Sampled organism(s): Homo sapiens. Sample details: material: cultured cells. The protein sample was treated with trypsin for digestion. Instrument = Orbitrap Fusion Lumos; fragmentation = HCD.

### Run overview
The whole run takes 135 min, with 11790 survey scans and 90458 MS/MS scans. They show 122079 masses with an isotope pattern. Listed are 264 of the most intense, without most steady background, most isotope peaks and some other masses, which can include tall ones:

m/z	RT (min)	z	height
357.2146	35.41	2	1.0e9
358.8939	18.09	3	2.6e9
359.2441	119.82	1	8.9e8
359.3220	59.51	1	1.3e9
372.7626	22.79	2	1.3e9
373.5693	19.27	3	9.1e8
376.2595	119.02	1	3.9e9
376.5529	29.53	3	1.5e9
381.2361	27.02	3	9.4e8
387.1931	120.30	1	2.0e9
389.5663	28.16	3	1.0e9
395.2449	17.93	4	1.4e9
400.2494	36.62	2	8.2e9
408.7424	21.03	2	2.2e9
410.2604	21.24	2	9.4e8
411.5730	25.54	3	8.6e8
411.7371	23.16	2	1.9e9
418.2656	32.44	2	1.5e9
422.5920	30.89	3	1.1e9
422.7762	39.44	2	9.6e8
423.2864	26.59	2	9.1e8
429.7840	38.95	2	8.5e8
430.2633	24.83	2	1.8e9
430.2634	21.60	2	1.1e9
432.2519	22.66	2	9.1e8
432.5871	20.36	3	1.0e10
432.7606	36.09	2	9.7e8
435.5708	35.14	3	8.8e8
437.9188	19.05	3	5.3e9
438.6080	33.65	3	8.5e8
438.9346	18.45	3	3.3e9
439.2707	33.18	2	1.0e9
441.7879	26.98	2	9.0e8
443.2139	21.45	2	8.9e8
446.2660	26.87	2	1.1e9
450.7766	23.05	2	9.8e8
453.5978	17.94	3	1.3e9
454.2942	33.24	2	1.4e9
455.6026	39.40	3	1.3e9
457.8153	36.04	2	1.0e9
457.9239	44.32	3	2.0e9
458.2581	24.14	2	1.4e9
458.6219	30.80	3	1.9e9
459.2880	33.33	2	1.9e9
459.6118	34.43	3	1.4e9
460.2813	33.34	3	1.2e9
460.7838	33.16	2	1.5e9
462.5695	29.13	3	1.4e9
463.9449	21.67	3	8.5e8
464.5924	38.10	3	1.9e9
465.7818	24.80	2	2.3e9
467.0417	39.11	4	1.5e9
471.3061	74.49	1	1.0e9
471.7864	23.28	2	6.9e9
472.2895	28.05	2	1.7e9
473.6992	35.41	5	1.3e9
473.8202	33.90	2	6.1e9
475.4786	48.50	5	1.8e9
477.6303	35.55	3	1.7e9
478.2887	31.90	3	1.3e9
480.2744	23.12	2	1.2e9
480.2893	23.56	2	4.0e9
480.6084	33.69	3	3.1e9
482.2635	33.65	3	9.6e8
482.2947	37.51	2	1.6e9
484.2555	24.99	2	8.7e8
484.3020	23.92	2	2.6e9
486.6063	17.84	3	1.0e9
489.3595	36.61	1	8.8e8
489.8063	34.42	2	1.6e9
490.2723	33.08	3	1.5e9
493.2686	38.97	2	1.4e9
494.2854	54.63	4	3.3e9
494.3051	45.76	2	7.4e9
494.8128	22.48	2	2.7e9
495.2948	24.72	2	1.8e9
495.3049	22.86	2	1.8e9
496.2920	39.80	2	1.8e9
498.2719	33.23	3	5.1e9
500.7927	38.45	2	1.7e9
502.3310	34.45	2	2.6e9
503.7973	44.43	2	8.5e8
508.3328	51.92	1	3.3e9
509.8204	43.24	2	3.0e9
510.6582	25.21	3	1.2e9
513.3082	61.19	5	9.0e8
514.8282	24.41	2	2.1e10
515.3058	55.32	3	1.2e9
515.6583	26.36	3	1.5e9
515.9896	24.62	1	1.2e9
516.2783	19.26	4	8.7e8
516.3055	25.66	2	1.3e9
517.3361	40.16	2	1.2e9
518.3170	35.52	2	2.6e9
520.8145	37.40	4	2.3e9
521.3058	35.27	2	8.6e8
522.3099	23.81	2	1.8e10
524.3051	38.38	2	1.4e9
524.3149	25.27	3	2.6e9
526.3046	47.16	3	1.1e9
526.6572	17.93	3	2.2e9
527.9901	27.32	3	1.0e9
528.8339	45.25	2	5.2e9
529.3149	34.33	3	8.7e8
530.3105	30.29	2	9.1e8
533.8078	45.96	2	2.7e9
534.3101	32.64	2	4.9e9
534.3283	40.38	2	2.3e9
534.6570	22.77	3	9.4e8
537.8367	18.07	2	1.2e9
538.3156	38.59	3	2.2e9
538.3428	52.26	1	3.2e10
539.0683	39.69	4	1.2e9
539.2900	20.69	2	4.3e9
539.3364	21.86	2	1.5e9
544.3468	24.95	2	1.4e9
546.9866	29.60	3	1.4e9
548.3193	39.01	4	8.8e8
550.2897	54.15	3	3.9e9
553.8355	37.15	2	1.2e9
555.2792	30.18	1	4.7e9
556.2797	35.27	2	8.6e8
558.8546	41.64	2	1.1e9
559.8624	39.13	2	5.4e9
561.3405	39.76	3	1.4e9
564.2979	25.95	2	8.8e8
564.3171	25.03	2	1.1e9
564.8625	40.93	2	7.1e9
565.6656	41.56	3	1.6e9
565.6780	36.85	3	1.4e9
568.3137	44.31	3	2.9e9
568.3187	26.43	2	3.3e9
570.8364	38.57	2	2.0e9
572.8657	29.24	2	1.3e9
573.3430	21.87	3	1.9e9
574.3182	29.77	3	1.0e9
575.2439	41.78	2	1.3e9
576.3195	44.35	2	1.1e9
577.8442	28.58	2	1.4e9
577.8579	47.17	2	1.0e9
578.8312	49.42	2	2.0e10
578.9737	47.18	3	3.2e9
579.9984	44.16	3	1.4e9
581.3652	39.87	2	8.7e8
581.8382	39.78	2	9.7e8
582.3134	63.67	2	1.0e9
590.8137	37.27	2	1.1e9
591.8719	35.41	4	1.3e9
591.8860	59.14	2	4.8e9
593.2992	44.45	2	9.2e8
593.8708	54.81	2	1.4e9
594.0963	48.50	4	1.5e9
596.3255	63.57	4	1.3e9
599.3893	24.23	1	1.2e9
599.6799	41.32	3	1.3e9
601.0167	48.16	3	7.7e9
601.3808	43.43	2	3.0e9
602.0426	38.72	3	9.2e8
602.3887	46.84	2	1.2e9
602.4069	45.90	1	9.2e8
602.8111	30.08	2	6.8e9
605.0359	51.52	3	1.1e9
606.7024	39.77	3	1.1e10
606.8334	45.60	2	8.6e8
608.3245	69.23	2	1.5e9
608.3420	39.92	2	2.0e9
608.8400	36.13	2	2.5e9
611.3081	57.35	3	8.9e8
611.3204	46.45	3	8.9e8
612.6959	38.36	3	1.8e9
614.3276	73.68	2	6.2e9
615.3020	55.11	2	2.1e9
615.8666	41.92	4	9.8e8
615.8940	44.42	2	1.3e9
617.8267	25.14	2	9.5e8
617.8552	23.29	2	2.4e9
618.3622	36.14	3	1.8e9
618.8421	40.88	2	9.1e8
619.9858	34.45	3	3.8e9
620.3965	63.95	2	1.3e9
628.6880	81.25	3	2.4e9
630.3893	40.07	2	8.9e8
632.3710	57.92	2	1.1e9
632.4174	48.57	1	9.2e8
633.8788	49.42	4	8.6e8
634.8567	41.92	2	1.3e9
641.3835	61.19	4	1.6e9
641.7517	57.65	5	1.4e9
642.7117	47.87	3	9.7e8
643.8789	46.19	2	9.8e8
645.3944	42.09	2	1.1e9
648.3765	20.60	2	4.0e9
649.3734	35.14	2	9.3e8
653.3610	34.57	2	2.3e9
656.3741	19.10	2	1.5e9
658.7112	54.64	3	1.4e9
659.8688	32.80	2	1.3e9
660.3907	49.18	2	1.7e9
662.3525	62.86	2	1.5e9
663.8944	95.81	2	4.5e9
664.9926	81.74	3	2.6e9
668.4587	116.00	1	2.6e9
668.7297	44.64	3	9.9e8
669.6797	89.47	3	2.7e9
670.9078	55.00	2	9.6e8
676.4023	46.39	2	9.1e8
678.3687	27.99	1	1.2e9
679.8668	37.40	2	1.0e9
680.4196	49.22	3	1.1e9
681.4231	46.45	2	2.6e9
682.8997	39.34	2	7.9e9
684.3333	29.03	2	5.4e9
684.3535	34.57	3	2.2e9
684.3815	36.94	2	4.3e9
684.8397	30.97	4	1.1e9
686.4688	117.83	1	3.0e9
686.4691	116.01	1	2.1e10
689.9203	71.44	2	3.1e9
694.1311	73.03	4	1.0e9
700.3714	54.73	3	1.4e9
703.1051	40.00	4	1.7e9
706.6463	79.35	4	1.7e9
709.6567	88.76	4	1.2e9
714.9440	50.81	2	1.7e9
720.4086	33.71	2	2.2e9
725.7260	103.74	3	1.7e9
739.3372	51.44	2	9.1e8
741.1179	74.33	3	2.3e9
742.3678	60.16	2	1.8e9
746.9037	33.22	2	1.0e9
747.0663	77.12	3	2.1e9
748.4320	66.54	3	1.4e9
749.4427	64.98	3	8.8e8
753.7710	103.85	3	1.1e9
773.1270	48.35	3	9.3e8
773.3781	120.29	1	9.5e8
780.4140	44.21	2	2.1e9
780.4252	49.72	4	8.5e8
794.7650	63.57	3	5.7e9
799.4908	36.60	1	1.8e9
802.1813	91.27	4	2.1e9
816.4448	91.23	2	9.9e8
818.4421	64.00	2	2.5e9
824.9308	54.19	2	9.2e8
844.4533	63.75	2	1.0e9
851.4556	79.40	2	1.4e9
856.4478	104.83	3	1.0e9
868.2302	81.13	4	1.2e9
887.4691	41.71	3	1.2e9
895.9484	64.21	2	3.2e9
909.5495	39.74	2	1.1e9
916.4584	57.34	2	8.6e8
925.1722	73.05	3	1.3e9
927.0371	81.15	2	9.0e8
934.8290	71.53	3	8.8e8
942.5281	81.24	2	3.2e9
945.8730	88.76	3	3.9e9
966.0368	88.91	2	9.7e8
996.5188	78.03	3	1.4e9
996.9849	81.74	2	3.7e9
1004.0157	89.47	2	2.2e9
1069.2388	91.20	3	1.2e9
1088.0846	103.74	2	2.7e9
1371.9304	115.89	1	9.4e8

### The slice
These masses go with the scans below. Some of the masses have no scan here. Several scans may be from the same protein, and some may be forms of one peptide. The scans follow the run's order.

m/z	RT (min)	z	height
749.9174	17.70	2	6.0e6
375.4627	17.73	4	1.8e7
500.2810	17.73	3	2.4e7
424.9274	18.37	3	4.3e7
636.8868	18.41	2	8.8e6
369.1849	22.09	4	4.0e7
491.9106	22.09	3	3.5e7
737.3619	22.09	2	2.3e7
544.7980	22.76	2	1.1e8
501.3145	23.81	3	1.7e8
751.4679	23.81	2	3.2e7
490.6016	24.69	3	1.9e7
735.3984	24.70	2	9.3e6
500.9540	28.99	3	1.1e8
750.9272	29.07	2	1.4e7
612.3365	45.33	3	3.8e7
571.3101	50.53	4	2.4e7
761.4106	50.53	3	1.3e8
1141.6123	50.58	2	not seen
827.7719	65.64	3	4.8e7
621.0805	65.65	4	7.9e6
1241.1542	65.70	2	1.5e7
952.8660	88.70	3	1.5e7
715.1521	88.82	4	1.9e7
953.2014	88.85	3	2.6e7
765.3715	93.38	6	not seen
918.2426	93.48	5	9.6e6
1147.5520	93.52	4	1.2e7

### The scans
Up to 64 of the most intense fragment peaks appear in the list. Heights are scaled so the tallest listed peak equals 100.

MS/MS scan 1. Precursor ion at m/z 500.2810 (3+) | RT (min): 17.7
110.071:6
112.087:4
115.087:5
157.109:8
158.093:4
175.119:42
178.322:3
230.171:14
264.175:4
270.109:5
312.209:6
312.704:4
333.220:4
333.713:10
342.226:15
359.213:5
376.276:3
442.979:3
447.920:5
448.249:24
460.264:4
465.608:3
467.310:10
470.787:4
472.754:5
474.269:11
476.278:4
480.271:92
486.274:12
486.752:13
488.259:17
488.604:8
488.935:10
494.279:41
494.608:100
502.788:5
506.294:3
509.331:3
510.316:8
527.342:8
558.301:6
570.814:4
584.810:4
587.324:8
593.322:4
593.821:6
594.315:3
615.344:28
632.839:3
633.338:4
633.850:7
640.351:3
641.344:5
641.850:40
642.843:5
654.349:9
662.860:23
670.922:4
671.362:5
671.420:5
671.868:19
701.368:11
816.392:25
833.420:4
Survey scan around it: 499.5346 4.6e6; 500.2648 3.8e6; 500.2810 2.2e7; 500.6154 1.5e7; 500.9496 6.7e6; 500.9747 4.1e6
Ranking:
  (+229.16)-EEVNDRPVRR - firm
Protein: Protein PRRC2C (PRRC2C, Q9Y520)
Fragment matches: precursor-17^3 (494.61), y1 (175.12), precursor-18^3 (494.28), b5 (816.39), y7-17^2 (448.25), b9^2 (662.86), b2 (488.26), y5^2 (342.23), cleaved tag (230.17), b6^2 (486.75), b4 (701.37), y5-17^2 (333.71), b9-17^2 (654.35), y4 (527.34), b3 (587.32), y1-18 (157.11), y4-17 (510.32), b1 (359.21), y4^2 (264.18), y9^2 (570.81), b8^2 (584.81), y1-17 (158.09), Imm-R-17 (112.09), a2 (460.26), y4-18 (509.33), y8^2 (506.29)

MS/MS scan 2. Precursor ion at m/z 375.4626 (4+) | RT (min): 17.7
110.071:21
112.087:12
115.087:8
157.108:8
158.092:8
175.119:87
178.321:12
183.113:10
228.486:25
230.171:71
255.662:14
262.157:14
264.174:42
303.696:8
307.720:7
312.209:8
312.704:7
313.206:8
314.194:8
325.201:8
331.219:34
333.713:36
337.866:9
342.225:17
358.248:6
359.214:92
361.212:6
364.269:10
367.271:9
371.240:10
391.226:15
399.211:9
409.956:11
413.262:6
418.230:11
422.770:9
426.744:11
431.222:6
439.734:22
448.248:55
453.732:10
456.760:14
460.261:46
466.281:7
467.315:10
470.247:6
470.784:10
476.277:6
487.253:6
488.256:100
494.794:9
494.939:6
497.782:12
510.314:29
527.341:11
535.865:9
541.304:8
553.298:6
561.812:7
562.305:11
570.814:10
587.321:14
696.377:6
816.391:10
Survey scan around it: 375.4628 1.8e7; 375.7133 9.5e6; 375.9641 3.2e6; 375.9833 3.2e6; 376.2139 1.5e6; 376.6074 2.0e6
Same neutral mass as scan 1, at another charge and at about the same time. The peaks in common include that scan's b2, b3, b5, y1, y4, y4^2, y5^2 and y9^2.
Ranking:
  (+229.16)-EEVNDRPVRR - firm
Protein: Protein PRRC2C (PRRC2C, Q9Y520)
Fragment matches: b2 (488.26), b1 (359.21), y1 (175.12), cleaved tag (230.17), y7-17^2 (448.25), a2 (460.26), y4^2 (264.17), y5-17^2 (333.71), y2 (331.22), y4-17 (510.31), y5^3 (228.49), y5^2 (342.23), y6-17^2 (391.23), y7^2 (456.76), y4-17^2 (255.66), b3 (587.32), y8-17^2 (497.78), Imm-R-17 (112.09), y4 (527.34), y9-17^2 (562.31), b5 (816.39), y9^2 (570.81), y8^3 (337.87), y1-18 (157.11), y2-17 (314.19), y1-17 (158.09), y9-18^2 (561.81), b2-18 (470.25), y3-17 (413.26)

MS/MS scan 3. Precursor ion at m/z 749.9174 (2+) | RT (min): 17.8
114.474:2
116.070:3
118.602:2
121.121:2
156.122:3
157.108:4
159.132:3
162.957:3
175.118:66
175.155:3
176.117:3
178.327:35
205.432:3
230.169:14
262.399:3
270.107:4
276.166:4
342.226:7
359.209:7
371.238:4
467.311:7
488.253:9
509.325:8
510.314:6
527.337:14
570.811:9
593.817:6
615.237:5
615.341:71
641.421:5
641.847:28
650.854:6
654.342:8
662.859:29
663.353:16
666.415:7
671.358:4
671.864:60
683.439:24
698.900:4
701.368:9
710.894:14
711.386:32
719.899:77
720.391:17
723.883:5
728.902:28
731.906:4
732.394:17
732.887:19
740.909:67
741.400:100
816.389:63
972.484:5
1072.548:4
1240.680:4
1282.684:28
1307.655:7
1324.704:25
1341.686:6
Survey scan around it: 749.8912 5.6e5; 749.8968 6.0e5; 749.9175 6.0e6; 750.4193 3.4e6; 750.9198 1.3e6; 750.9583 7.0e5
Same neutral mass as scan 1, at another charge and at about the same time. Recurring here: that scan's b2, b4, b5, b9^2, y1, y4, y5^2 and y9^2.
Ranking:
  (+229.16)-EEVNDRPVRR - firm
Protein: Protein PRRC2C (PRRC2C, Q9Y520)
Fragment matches: precursor-17^2 (741.40), precursor-18^2 (740.91), y1 (175.12), b5 (816.39), b9^2 (662.86), b9 (1324.70), y5 (683.44), cleaved tag (230.17), y4 (527.34), y9^2 (570.81), b2 (488.25), b4 (701.37), y4-18 (509.33), b9-17^2 (654.34), y5-17 (666.42), b1 (359.21), y5^2 (342.23), y4-17 (510.31), b6 (972.48), y1-18 (157.11)

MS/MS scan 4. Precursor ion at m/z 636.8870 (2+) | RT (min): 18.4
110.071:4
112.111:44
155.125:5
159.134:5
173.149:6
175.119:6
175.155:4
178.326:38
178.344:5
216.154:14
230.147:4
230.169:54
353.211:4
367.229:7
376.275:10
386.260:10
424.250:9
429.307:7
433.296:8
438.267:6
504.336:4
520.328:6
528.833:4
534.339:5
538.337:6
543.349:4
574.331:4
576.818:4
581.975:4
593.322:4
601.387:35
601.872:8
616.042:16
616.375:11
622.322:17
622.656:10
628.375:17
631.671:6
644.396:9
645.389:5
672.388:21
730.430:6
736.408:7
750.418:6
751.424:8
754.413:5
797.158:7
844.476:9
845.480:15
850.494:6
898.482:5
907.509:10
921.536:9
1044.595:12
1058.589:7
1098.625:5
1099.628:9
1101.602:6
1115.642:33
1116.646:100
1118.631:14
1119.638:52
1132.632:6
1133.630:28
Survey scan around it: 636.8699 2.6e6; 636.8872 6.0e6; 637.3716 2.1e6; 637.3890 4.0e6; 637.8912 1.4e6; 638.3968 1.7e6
Ranking:
  AK(+229.16)NEPAGK(+229.16) - firm
Protein: Scaffold attachment factor B2 (SAFB2, Q14151)
Fragment matches: cleaved tag (230.17), y4 (601.39), b4 (672.39), precursor-17^2 (628.38), y1 (376.28), a4 (644.40), y6 (844.48), b5-18 (751.42), y2 (433.30), b2 (429.31), y5 (730.43), b3 (543.35), y3 (504.34)

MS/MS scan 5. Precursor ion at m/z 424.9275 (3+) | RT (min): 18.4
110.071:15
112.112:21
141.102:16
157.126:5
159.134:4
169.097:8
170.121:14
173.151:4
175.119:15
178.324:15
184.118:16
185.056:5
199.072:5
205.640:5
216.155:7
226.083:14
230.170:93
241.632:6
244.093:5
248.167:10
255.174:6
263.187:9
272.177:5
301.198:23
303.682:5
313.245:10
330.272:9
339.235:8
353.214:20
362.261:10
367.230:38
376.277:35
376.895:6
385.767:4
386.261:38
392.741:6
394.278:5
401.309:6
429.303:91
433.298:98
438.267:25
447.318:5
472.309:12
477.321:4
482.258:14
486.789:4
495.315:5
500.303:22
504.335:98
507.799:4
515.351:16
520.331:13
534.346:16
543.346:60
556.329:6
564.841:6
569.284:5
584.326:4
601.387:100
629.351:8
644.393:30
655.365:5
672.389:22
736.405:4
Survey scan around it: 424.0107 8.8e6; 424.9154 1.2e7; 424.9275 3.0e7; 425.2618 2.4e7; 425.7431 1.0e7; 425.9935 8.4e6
The same neutral mass as scan 4, at another charge and at about the same time. Shared peaks include that scan's b2, b3, b4, y1, y2, y3 and y4.
Ranking:
  AK(+229.16)NEPAGK(+229.16) - firm
Protein: Scaffold attachment factor B2 (SAFB2, Q14151)
Fragment matches: y4 (601.39), y2 (433.30), y3 (504.34), cleaved tag (230.17), b2 (429.30), b3 (543.35), y1 (376.28), a4 (644.39), y4^2 (301.20), b4 (672.39), int PA-28 (141.10), a3 (515.35), int NE-18 (226.08), int K(+229.16)N (472.31), int PA (169.10), a2 (401.31), int NE (244.09), b4-17 (655.37), b3^2 (272.18)

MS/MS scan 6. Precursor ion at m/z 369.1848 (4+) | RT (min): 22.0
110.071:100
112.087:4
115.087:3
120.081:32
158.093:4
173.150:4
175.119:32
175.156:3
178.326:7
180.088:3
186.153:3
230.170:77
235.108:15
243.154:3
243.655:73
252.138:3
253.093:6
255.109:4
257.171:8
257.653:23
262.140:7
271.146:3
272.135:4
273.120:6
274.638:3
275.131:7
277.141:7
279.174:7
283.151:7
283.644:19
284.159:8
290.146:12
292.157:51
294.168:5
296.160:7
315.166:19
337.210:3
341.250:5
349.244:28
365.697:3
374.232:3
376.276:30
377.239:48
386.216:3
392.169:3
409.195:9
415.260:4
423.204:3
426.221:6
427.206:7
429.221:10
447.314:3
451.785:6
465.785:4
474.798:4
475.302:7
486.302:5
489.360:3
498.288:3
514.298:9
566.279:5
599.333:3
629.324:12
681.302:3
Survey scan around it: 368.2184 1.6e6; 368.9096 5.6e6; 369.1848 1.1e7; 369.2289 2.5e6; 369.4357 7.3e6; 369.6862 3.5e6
Ranking:
  (+229.16)-FHDFDHRDR - firm
Protein: Scaffold attachment factor B2 (SAFB2, Q14151) (or a close relative)
Fragment matches: Imm-H (110.07), cleaved tag (230.17), y4^2 (292.16), b1 (377.24), y1 (175.12), Imm-F (120.08), a1 (349.24), b2^2 (257.65), b3^2 (315.17), y4-17^2 (283.64), b3 (629.32), y2 (290.15), y3-17 (429.22), b2 (514.30), int DHR (409.20), y4-18^2 (283.15), y2-17 (273.12), int HD (253.09), int HR (294.17), y4-17 (566.28), a2 (486.30), y1-17 (158.09), y2-18 (272.14), Imm-R-17 (112.09), y6^2 (423.20), y5-17 (681.30)

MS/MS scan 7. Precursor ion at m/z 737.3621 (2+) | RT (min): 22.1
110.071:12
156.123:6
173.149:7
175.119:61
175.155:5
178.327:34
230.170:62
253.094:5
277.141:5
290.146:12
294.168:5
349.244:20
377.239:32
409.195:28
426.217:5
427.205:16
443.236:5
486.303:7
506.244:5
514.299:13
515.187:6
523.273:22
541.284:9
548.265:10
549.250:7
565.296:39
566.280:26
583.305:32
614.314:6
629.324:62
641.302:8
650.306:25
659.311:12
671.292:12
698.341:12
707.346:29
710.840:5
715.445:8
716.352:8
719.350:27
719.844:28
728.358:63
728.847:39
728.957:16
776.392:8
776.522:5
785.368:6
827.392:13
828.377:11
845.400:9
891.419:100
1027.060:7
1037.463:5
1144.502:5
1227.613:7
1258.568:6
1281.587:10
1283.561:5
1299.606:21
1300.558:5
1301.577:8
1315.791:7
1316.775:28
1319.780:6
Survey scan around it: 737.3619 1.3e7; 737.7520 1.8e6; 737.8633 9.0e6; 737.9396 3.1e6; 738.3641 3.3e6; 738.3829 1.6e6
The same neutral mass as scan 6, at another charge and at about the same time. Recurring here: that scan's b1, b2, b3, y1 and y2.
Ranking:
  (+229.16)-FHDFDHRDR - firm
Protein: Scaffold attachment factor B2 (SAFB2, Q14151) (or a close relative)
Fragment matches: b5 (891.42), precursor-18^2 (728.36), cleaved tag (230.17), b3 (629.32), y1 (175.12), y4-18 (565.30), precursor-17^2 (728.85), b1 (377.24), y4 (583.31), int DHR (409.20), y4-17 (566.28), b8^2 (650.31), b8 (1299.61), a1 (349.24), y6-18 (827.39), b2 (514.30), y2 (290.15), Imm-H (110.07), y6-17 (828.38), b8-18 (1281.59), y6 (845.40), b8-18^2 (641.30), b4 (776.39), y8^2 (549.25), a2 (486.30), int HDFD (515.19), int HR (294.17), int HD (253.09)

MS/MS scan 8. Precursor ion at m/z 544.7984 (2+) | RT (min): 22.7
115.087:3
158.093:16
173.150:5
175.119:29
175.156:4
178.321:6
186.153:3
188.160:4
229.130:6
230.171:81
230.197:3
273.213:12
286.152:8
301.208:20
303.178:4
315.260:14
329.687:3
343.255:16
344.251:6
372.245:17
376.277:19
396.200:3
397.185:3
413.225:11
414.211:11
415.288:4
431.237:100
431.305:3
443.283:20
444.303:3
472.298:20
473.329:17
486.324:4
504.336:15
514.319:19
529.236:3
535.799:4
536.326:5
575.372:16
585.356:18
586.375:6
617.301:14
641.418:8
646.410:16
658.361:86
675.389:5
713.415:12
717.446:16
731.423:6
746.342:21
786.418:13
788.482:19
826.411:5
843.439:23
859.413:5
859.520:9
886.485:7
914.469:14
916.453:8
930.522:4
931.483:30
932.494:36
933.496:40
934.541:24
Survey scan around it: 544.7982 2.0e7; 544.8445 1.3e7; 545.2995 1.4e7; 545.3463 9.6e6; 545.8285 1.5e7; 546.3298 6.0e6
Ranking:
  (+229.16)-IEADQGAR - firm
Protein: Complement C3 (C3, Q2UVX4, Bos taurus), a common contaminant
Fragment matches: y4 (431.24), b4 (658.36), cleaved tag (230.17), y1 (175.12), b6 (843.44), y7 (746.34), b2 (472.30), b1 (343.26), y1-17 (158.09), y6 (617.30), b7 (914.47), a1 (315.26), b5 (786.42), y4-17 (414.21), y4-18 (413.23), y3-17 (286.15), a7 (886.49), y2-17 (229.13), b6-17 (826.41), y3 (303.18), precursor-18^2 (535.80), a2 (444.30), y5-17 (529.24)

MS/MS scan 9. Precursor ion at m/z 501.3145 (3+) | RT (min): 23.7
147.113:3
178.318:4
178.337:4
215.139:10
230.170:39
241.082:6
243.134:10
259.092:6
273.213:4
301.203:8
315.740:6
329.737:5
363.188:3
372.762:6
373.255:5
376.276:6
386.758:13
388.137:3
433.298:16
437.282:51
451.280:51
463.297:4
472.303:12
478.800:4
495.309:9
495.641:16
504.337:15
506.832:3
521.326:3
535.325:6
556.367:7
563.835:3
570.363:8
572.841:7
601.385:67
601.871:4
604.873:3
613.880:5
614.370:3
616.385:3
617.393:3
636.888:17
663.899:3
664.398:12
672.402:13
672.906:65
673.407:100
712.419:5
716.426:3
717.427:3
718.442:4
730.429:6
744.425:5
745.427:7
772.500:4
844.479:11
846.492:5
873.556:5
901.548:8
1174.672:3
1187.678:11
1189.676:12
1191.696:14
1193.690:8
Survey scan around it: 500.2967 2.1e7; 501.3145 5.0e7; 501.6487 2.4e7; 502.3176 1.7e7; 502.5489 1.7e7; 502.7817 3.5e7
Against scan 5, this peptide measures about 229.16 Da heavier. Recurring here: that scan's y1, y2, y3 and y4. Shifted by that mass, divided by the ion's charge: scan 5's b3^2 to 386.76, b4 to 901.55.
Ranking:
  (+229.16)-AK(+229.16)NEPAGK(+229.16) - firm
Protein: Scaffold attachment factor B2 (SAFB2, Q14151)
Fragment matches: y4 (601.39), b4^2 (451.28), cleaved tag (230.17), precursor-17^3 (495.64), y2 (433.30), y3 (504.34), b3^2 (386.76), y6 (844.48), precursor-18^3 (495.31), b4 (901.55), y5 (730.43), y1 (376.28), b6^2 (535.33), y5-18 (712.42), b2^2 (329.74), a4 (873.56), a1 (273.21), b7^2 (563.84)

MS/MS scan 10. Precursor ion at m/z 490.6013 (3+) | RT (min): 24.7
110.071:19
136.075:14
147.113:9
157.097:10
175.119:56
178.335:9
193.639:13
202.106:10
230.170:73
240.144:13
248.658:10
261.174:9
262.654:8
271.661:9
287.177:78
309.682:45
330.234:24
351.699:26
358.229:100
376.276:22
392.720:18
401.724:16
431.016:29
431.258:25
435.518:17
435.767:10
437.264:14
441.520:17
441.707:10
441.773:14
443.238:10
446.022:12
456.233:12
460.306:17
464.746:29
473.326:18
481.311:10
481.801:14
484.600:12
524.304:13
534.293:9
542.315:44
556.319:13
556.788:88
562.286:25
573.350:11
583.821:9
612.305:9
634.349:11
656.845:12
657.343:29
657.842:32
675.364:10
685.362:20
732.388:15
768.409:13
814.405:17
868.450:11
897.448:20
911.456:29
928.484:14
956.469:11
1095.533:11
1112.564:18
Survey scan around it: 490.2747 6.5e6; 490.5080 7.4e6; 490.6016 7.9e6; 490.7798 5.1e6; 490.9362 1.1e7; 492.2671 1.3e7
Ranking:
  (+229.16)-QPSPEEIRER - firm
Protein: Protein PRRC2C (PRRC2C, Q9Y520)
Fragment matches: b1 (358.23), y9^2 (556.79), y4^2 (287.18), cleaved tag (230.17), y1 (175.12), b3 (542.32), y7-17 (911.46), y7^2 (464.75), y5^2 (351.70), a1 (330.23), b6 (897.45), y5-17 (685.36), y9 (1112.56), y6-17 (814.41), y7 (928.48), b5 (768.41), y4-17 (556.32), b3-18 (524.30), y7-17^2 (456.23), precursor-18^3 (484.60), y9-17 (1095.53), y4 (573.35), y3-17 (443.24), b8^2 (583.82)

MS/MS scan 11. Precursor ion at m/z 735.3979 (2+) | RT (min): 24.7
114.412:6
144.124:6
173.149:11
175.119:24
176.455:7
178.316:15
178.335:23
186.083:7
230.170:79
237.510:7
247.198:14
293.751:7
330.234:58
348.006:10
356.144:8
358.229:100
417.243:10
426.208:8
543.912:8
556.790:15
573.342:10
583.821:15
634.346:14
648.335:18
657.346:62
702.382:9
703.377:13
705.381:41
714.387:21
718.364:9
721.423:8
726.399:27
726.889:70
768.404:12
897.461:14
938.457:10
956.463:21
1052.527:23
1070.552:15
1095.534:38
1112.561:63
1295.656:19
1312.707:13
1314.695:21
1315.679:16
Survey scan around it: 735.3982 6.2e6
The same neutral mass as scan 10, at another charge and at about the same time. Shared peaks include that scan's b1, b5, b6, b8^2, y1, y4, y9 and y9^2.
Ranking:
  (+229.16)-QPSPEEIRER - good
Protein: Protein PRRC2C (PRRC2C, Q9Y520)
Fragment matches: b1 (358.23), cleaved tag (230.17), precursor-17^2 (726.89), y9 (1112.56), a1 (330.23), y9-17 (1095.53), precursor-18^2 (726.40), y1 (175.12), b9 (1295.66), b9^2 (648.34), b8^2 (583.82), y9^2 (556.79), b6 (897.46), b5 (768.40), y4 (573.34), y5 (702.38), int PEE (356.14)

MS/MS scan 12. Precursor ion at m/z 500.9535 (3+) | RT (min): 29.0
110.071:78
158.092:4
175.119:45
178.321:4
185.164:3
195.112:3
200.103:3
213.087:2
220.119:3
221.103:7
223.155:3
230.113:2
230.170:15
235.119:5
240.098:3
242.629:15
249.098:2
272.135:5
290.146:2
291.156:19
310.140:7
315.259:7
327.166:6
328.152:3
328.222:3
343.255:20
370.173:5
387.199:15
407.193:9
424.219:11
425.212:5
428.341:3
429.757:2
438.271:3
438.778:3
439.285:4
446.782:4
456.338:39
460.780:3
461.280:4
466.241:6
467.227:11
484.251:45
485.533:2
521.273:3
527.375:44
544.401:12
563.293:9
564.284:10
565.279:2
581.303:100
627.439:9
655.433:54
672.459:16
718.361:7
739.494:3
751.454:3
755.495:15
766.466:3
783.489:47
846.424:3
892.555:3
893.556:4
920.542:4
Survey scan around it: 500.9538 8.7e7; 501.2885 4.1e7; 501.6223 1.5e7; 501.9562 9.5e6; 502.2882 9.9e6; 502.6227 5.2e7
Ranking:
  (+229.16)-LLAQQHPPPDR - firm
Protein: Protein PRRC2C (PRRC2C, Q9Y520)
Fragment matches: y5 (581.30), Imm-H (110.07), b4 (655.43), b5 (783.49), y1 (175.12), y4 (484.25), b3 (527.38), b2 (456.34), b1 (343.26), y5^2 (291.16), cleaved tag (230.17), y4^2 (242.63), y3 (387.20), a5 (755.50), y4-17 (467.23), int PPPD (407.19), a4 (627.44), y5-18 (563.29), y6 (718.36), int PPD (310.14), a1 (315.26), y4-18 (466.24), y2-18 (272.14), int HP (235.12), y3-17 (370.17), y1-17 (158.09), b6^2+i (461.28), b6^2 (460.78), b5-17 (766.47), a2 (428.34), y7 (846.42), int AQ (200.10), int PP (195.11), int PD (213.09), y2 (290.15)

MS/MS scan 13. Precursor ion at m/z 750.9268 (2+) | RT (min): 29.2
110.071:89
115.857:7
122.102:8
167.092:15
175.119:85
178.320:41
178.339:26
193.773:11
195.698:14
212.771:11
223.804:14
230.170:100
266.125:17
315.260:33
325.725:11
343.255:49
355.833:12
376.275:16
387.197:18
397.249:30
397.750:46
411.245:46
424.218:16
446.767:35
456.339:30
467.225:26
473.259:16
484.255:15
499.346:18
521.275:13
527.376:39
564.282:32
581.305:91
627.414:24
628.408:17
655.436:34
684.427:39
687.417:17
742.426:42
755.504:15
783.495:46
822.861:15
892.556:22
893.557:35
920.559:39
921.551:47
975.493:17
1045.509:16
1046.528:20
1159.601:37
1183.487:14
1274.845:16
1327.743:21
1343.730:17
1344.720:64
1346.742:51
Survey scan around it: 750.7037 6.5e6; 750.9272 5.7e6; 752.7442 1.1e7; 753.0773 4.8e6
Same neutral mass as scan 12, in a different charge state and at about the same time. Shared peaks include that scan's b2, b3, b4, b5, y1, y3, y4 and y5.
Ranking:
  (+229.16)-LLAQQHPPPDR - firm
Protein: Protein PRRC2C (PRRC2C, Q9Y520)
Fragment matches: cleaved tag (230.17), y5 (581.31), Imm-H (110.07), y1 (175.12), b1 (343.26), b5 (783.50), b6 (920.56), b3 (527.38), b4 (655.44), a1 (315.26), y5-17 (564.28), b2 (456.34), y4-17 (467.23), a6 (892.56), y3 (387.20), int QH (266.13), y9 (1045.51), a5 (755.50), y4 (484.26)

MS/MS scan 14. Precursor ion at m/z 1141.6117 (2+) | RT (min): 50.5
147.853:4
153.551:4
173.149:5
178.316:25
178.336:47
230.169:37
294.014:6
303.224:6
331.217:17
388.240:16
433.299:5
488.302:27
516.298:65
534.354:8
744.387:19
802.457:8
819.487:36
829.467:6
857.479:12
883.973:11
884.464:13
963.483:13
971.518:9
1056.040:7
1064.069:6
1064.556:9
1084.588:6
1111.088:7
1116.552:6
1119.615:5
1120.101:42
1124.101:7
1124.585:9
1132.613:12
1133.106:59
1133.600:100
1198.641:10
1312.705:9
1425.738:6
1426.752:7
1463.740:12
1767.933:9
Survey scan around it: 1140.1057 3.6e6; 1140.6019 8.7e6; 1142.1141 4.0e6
Ranking:
  (+229.16)-TGQPMINLYTDRETGK(+229.16) - firm
Protein: RNA-binding protein FUS (FUS, P35637)
Fragment matches: precursor-17^2+i (1133.60), b3 (516.30), precursor-17^2 (1133.11), cleaved tag (230.17), y5 (819.49), a3 (488.30), b5 (744.39), b1 (331.22), b2 (388.24), precursor-18^2 (1132.61), b11 (1463.74), b6 (857.48), y13^2 (883.97), y8 (1198.64), b7 (971.52), y5-17 (802.46), y3 (534.35), y10+i (1426.75), b8 (1084.59), y10 (1425.74), a1 (303.22), y2 (433.30)

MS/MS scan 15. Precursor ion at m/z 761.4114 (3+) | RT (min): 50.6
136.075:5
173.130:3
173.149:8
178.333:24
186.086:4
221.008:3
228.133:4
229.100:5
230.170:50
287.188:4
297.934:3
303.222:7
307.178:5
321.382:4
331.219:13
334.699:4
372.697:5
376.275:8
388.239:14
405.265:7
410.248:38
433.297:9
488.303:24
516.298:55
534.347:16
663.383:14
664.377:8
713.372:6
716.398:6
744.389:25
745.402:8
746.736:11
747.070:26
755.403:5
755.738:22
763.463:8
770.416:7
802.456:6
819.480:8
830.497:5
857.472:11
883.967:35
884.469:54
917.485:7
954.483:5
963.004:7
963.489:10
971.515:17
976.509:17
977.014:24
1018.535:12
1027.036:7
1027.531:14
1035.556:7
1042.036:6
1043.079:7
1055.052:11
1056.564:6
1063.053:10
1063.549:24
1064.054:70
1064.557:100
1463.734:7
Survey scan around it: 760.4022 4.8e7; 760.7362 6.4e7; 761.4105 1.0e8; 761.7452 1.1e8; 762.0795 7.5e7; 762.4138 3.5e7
The same neutral mass as scan 14, in a different charge state and at about the same time. Shared peaks include scan 14's b5, b6, b7, b11, y2, y3, y5 and y13^2.
Ranking:
  (+229.16)-TGQPMINLYTDRETGK(+229.16) - firm
Protein: RNA-binding protein FUS (FUS, P35637)
Fragment matches: b3 (516.30), y13^2+i (884.47), cleaved tag (230.17), y5^2 (410.25), y13^2 (883.97), b5 (744.39), y15^2+i (977.01), a3 (488.30), precursor-17^3 (755.74), b7 (971.52), y15^2 (976.51), y3 (534.35), b2 (388.24), y4 (663.38), b1 (331.22), y7-17 (1018.54), b6 (857.47), y2 (433.30), y5 (819.48), y1 (376.28), a1 (303.22), b11 (1463.73), y7 (1035.56), y6-17 (917.49), y10^2 (713.37), a5 (716.40), y5-17 (802.46), Imm-Y (136.08), int PM (229.10), b7-17 (954.48), precursor-18^3 (755.40), int IN (228.13), int GQ (186.09)

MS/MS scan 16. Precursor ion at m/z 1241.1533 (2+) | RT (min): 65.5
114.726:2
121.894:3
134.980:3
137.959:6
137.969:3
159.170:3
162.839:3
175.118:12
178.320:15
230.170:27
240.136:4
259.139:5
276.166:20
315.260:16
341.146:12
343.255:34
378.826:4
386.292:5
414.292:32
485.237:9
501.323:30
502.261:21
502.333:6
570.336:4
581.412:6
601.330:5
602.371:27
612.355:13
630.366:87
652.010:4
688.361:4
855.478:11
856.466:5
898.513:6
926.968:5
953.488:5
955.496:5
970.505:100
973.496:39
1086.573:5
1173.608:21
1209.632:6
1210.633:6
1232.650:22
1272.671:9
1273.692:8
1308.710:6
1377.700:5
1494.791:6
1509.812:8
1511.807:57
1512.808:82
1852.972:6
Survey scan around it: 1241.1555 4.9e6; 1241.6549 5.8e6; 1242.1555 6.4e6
Ranking:
  (+229.16)-LASEPQDPAAVSLPTSSVPETR - firm
Protein: Mitotic-spindle organizing protein 2A (MZT2A, Q6P582) (or a close relative)
Fragment matches: b7 (970.51), b4 (630.37), y15+i (1512.81), y15 (1511.81), y9 (973.50), b1 (343.26), b2 (414.29), b3 (501.32), a4 (602.37), cleaved tag (230.17), precursor-17^2 (1232.65), y4 (502.26), y11 (1173.61), y2 (276.17), a1 (315.26), b4-18 (612.36), int PQD (341.15), y1 (175.12), b6 (855.48), y12 (1272.67), y4-17 (485.24), y15-17 (1494.79), b10+i (1210.63), b11 (1308.71), b10 (1209.63), y10 (1086.57), y2-17 (259.14), a2 (386.29), y5 (601.33), y6 (688.36), int PAA (240.14)

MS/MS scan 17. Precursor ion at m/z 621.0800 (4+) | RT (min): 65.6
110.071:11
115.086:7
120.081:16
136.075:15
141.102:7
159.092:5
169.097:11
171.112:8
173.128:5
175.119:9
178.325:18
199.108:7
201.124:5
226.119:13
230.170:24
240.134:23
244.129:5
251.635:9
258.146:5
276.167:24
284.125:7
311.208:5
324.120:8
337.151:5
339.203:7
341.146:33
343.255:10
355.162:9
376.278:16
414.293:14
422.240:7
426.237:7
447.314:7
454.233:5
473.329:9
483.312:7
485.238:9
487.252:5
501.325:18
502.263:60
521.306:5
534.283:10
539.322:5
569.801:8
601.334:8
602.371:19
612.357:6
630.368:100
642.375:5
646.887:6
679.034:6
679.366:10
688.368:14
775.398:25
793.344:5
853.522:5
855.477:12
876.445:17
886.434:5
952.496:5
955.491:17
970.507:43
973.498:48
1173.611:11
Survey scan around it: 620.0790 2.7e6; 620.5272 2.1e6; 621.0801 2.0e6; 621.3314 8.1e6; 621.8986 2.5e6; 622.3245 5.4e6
The same neutral mass as scan 16, at another charge and at about the same time. The peaks in common include that scan's b7, y1, y2, y4, y5, y6, y9 and y11.
Ranking:
  (+229.16)-LASEPQDPAAVSLPTSSVPETR - firm
Protein: Mitotic-spindle organizing protein 2A (MZT2A, Q6P582) (or a close relative)
Fragment matches: b4 (630.37), y4 (502.26), y9 (973.50), b7 (970.51), int PQD (341.15), y7 (775.40), y2 (276.17), cleaved tag (230.17), int PAA (240.13), a4 (602.37), b3 (501.33), y9-18 (955.49), y8 (876.45), y6 (688.37), b2 (414.29), int PQ (226.12), b6 (855.48), y11 (1173.61), int PA (169.10), b1 (343.26), y4-17 (485.24), y4^2 (251.64), y1 (175.12), a3 (473.33), int EPQ (355.16), y5 (601.33), int AV (171.11), int PA-28 (141.10), int DPA (284.13), int PT (199.11), int PAAVS (426.24), int PAAV (339.20), b3-18 (483.31), b4-18 (612.36), int EPQ-18 (337.15), y9^2 (487.25), int SL (201.12), b7-18 (952.50), int SL-28 (173.13), int PAAVSL (539.32), int AVS (258.15)

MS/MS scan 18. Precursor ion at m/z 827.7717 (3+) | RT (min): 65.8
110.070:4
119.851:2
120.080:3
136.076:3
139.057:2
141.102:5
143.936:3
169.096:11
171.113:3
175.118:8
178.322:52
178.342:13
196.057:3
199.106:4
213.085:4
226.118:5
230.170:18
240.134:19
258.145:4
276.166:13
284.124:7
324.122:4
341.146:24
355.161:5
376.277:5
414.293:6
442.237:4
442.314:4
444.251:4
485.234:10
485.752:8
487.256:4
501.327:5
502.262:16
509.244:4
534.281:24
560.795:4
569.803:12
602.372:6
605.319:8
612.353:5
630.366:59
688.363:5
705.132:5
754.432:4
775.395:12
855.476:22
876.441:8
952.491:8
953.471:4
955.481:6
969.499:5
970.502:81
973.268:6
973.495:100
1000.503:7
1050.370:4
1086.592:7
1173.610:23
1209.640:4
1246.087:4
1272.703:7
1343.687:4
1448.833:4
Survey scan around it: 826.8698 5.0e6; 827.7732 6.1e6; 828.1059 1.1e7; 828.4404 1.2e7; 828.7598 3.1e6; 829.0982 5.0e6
The same neutral mass as scan 16, in a different charge state and at about the same time. Recurring here: scan 16's b10, y1, y2, y4, y6, y9, y10 and y11.
Ranking:
  (+229.16)-LASEPQDPAAVSLPTSSVPETR - firm
Protein: Mitotic-spindle organizing protein 2A (MZT2A, Q6P582) (or a close relative)
Fragment matches: y9 (973.50), b7 (970.50), b4 (630.37), int PQD (341.15), y11 (1173.61), b6 (855.48), int PAA (240.13), cleaved tag (230.17), y4 (502.26), y2 (276.17), y7 (775.40), int PA (169.10), y4-17 (485.23), y1 (175.12), y8 (876.44), b7-18 (952.49), y10 (1086.59), int DPA (284.12), a4 (602.37), b2 (414.29), y9-18 (955.48), int PA-28 (141.10), b3 (501.33), int PQ (226.12), int EPQ (355.16), b4-18 (612.35), y6 (688.36), b7-17 (953.47), y9^2 (487.26), int AVS (258.15), b10 (1209.64), int PT (199.11), int AV (171.11)

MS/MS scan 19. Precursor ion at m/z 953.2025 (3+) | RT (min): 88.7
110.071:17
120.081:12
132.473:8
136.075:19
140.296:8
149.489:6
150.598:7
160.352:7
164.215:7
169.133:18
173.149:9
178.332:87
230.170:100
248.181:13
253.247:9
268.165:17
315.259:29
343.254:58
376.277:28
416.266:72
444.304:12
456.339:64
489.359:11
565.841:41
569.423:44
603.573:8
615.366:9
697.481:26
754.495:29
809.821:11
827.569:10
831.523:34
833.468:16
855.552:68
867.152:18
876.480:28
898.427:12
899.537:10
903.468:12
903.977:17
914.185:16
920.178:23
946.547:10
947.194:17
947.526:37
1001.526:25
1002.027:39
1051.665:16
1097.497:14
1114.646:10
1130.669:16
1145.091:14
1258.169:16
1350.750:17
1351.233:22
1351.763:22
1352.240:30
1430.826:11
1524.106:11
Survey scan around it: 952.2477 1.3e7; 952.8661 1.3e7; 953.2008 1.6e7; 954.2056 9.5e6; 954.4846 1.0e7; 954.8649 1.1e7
Ranking:
  (+229.16)-ILLQGTPVAQMTEDAIDGERLK(+229.16) selected as M+1 - firm
Protein: Complement C3 (C3, Q2UVX4, Bos taurus), a common contaminant
Fragment matches: cleaved tag (230.17), y5^2 (416.27), b6 (855.55), b2 (456.34), b1 (343.25), b3 (569.42), y8^2 (565.84), y16^2+i (1002.03), precursor-17^3+i (947.53), y5 (831.52), a1 (315.26), b5 (754.50), y1 (376.28), b4 (697.48), y16^2 (1001.53), y14^2+i (903.98), precursor-17^3 (947.19), int PVA (268.17), b8 (1051.67), y8 (1130.67), y14^2 (903.47), y2 (489.36), y6 (946.55)

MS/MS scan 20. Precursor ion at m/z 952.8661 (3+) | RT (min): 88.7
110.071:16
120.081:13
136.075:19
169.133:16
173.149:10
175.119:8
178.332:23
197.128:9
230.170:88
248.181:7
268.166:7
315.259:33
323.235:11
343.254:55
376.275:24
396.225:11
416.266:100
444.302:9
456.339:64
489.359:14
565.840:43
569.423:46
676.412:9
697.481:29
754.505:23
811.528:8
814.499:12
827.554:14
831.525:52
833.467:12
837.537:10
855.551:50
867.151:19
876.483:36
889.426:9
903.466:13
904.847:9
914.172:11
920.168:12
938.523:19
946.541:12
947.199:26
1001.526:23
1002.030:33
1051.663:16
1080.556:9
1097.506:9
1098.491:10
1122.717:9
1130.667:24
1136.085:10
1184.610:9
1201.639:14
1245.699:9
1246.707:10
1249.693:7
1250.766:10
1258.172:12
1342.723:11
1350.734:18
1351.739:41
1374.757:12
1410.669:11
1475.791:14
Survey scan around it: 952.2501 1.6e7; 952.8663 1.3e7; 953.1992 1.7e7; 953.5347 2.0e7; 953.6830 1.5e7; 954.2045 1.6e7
Ranking:
  (+229.16)-ILLQGTPVAQMTEDAIDGERLK(+229.16) - firm
Protein: Complement C3 (C3, Q2UVX4, Bos taurus), a common contaminant
Fragment matches: y5^2 (416.27), cleaved tag (230.17), b2 (456.34), b1 (343.25), y5 (831.53), b6 (855.55), b3 (569.42), y8^2 (565.84), y16^2+i (1002.03), a1 (315.26), b4 (697.48), precursor-17^3 (947.20), y1 (376.28), y8 (1130.67), b5 (754.51), y16^2 (1001.53), b8 (1051.66), int PV-28 (169.13), a6 (827.55), y2 (489.36), y11 (1475.79), y14^2 (903.47), y5-17 (814.50), y3^2 (323.24), int PVAQ (396.23), b6-18 (837.54), y9+i (1246.71), y19-17^2 (1136.09), b10 (1250.77), y9 (1245.70), y18^2 (1080.56), b9 (1122.72), int PV (197.13), int PVA (268.17)

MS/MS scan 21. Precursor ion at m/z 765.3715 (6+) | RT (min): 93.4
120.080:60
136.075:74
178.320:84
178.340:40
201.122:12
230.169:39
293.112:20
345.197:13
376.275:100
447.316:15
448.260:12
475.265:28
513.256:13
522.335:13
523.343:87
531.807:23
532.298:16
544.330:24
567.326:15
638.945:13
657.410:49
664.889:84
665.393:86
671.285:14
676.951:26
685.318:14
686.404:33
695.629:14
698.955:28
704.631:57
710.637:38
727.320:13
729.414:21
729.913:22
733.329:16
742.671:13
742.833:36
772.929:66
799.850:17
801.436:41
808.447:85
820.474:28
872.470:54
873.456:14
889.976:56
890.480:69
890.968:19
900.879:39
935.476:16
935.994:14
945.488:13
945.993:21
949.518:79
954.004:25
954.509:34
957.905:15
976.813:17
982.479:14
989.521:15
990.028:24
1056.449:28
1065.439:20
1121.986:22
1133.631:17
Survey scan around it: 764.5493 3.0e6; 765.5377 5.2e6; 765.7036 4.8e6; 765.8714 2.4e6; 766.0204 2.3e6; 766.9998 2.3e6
Ranking:
  (+229.16)-DQGSRHDSEQDNSDNNTIFVQGLGENVTIESVADYFK(+229.16) - good
Protein: RNA-binding protein FUS (FUS, P35637)
Fragment matches: y1 (376.28), y2 (523.34), Imm-Y (136.08), Imm-F (120.08), y5 (872.47), y4 (801.44), b14^2 (900.88), cleaved tag (230.17), b17^3 (710.64), b11^2 (742.83), y6-17 (954.51), y3 (686.40), b17-18^2 (1056.45), b16^3 (676.95), b18^2 (1121.99), b17^2 (1065.44), b12^2 (799.85), b15^2 (957.91), b10^2 (685.32), b7^2 (513.26), b1 (345.20), b15^3 (638.95)

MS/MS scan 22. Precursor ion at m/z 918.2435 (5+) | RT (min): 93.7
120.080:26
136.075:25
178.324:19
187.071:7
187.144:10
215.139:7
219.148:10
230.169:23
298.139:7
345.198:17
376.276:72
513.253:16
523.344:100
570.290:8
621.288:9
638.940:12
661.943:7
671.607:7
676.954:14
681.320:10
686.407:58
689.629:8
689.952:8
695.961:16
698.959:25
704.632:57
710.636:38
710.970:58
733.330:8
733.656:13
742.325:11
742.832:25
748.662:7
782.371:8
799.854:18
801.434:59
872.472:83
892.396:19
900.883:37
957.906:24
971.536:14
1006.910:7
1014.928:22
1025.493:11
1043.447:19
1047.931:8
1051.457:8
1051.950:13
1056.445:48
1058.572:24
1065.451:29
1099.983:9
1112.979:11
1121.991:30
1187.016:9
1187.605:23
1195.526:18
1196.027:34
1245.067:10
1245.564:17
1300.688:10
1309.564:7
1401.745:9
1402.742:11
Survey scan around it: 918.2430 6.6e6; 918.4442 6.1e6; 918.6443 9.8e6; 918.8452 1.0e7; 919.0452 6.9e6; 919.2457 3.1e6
Same neutral mass as scan 21, at another charge and at about the same time. Recurring here: scan 21's b17^2, b17^3, b18^2, y1, y2, y3, y4 and y5.
Ranking:
  (+229.16)-DQGSRHDSEQDNSDNNTIFVQGLGENVTIESVADYFK(+229.16) - firm
Protein: RNA-binding protein FUS (FUS, P35637)
Fragment matches: y2 (523.34), y5 (872.47), y1 (376.28), y4 (801.43), y3 (686.41), b17^3+i (710.97), b17-18^2 (1056.45), b17^3 (710.64), b14^2 (900.88), b19^2+i (1196.03), b18^2 (1121.99), b17^2 (1065.45), Imm-F (120.08), Imm-Y (136.08), b11^2 (742.83), y7 (1058.57), b15^2 (957.91), y8 (1187.61), cleaved tag (230.17), b16^2 (1014.93), b12^2 (799.85), b19^2 (1195.53), b1 (345.20), b20^2+i (1245.56), b7^2 (513.25), b16^3 (676.95), y6 (971.54), b15^3 (638.94), b18-18^2 (1112.98), y10+i (1402.74), b7 (1025.49), int TI-28 (187.14), y9 (1300.69), b20^2 (1245.07), b9^2 (621.29), y10 (1401.75), b19-17^2 (1187.02), int GE (187.07), int TI (215.14)

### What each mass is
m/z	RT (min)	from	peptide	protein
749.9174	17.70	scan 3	(+229.16)-EEVNDRPVRR	PRRC2C
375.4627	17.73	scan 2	(+229.16)-EEVNDRPVRR	PRRC2C
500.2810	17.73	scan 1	(+229.16)-EEVNDRPVRR	PRRC2C
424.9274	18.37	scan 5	AK(+229.16)NEPAGK(+229.16)	SAFB2
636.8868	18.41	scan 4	AK(+229.16)NEPAGK(+229.16)	SAFB2
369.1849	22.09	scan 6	(+229.16)-FHDFDHRDR	SAFB2 (or a close relative)
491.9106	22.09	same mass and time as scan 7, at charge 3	(+229.16)-FHDFDHRDR	SAFB2 (or a close relative)
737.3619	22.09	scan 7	(+229.16)-FHDFDHRDR	SAFB2 (or a close relative)
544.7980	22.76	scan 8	(+229.16)-IEADQGAR	C3 of Bos taurus, a contaminant
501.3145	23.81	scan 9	(+229.16)-AK(+229.16)NEPAGK(+229.16)	SAFB2
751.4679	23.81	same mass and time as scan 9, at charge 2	(+229.16)-AK(+229.16)NEPAGK(+229.16)	SAFB2
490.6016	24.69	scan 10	(+229.16)-QPSPEEIRER	PRRC2C
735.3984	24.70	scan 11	(+229.16)-QPSPEEIRER	PRRC2C
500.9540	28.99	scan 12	(+229.16)-LLAQQHPPPDR	PRRC2C
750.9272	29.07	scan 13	(+229.16)-LLAQQHPPPDR	PRRC2C
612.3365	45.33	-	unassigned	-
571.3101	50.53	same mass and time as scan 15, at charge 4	(+229.16)-TGQPMINLYTDRETGK(+229.16)	FUS
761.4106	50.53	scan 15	(+229.16)-TGQPMINLYTDRETGK(+229.16)	FUS
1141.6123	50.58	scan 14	(+229.16)-TGQPMINLYTDRETGK(+229.16)	FUS
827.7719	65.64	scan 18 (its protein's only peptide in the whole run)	(+229.16)-LASEPQDPAAVSLPTSSVPETR	MZT2A (or a close relative) (rests on one peptide)
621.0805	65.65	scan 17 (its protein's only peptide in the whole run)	(+229.16)-LASEPQDPAAVSLPTSSVPETR	MZT2A (or a close relative) (rests on one peptide)
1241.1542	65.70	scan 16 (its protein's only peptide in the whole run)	(+229.16)-LASEPQDPAAVSLPTSSVPETR	MZT2A (or a close relative) (rests on one peptide)
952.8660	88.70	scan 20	(+229.16)-ILLQGTPVAQMTEDAIDGERLK(+229.16)	C3 of Bos taurus, a contaminant
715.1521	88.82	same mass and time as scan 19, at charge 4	(+229.16)-ILLQGTPVAQMTEDAIDGERLK(+229.16) selected as M+1	C3 of Bos taurus, a contaminant
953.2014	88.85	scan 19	(+229.16)-ILLQGTPVAQMTEDAIDGERLK(+229.16) selected as M+1	C3 of Bos taurus, a contaminant
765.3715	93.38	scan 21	(+229.16)-DQGSRHDSEQDNSDNNTIFVQGLGENVTIESVADYFK(+229.16)	FUS
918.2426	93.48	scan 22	(+229.16)-DQGSRHDSEQDNSDNNTIFVQGLGENVTIESVADYFK(+229.16)	FUS
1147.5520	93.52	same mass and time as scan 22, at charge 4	(+229.16)-DQGSRHDSEQDNSDNNTIFVQGLGENVTIESVADYFK(+229.16)	FUS

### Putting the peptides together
- Scans 1, 2, 3, 10, 11, 12 and 13: 3 peptides of Protein PRRC2C (PRRC2C, Q9Y520). These scans cover residues 412-422, 498-507 and 1003-1012 of its 2896 residues.
- Scans 4, 5, 6, 7 and 9: 2 peptides of Scaffold attachment factor B2 (SAFB2, Q14151). These scans cover residues 483-490 and 765-773 of its 953 residues. 1 of the peptides could also come from a close relative.
- Scans 8, 19 and 20: 2 peptides of Complement C3 (C3, Q2UVX4, Bos taurus), a common contaminant. These scans cover residues 583-590 and 979-1000 of its 1661 residues.
- Scans 14, 15, 21 and 22: 2 peptides of RNA-binding protein FUS (FUS, P35637). These scans cover residues 270-306 and 317-332 of its 526 residues.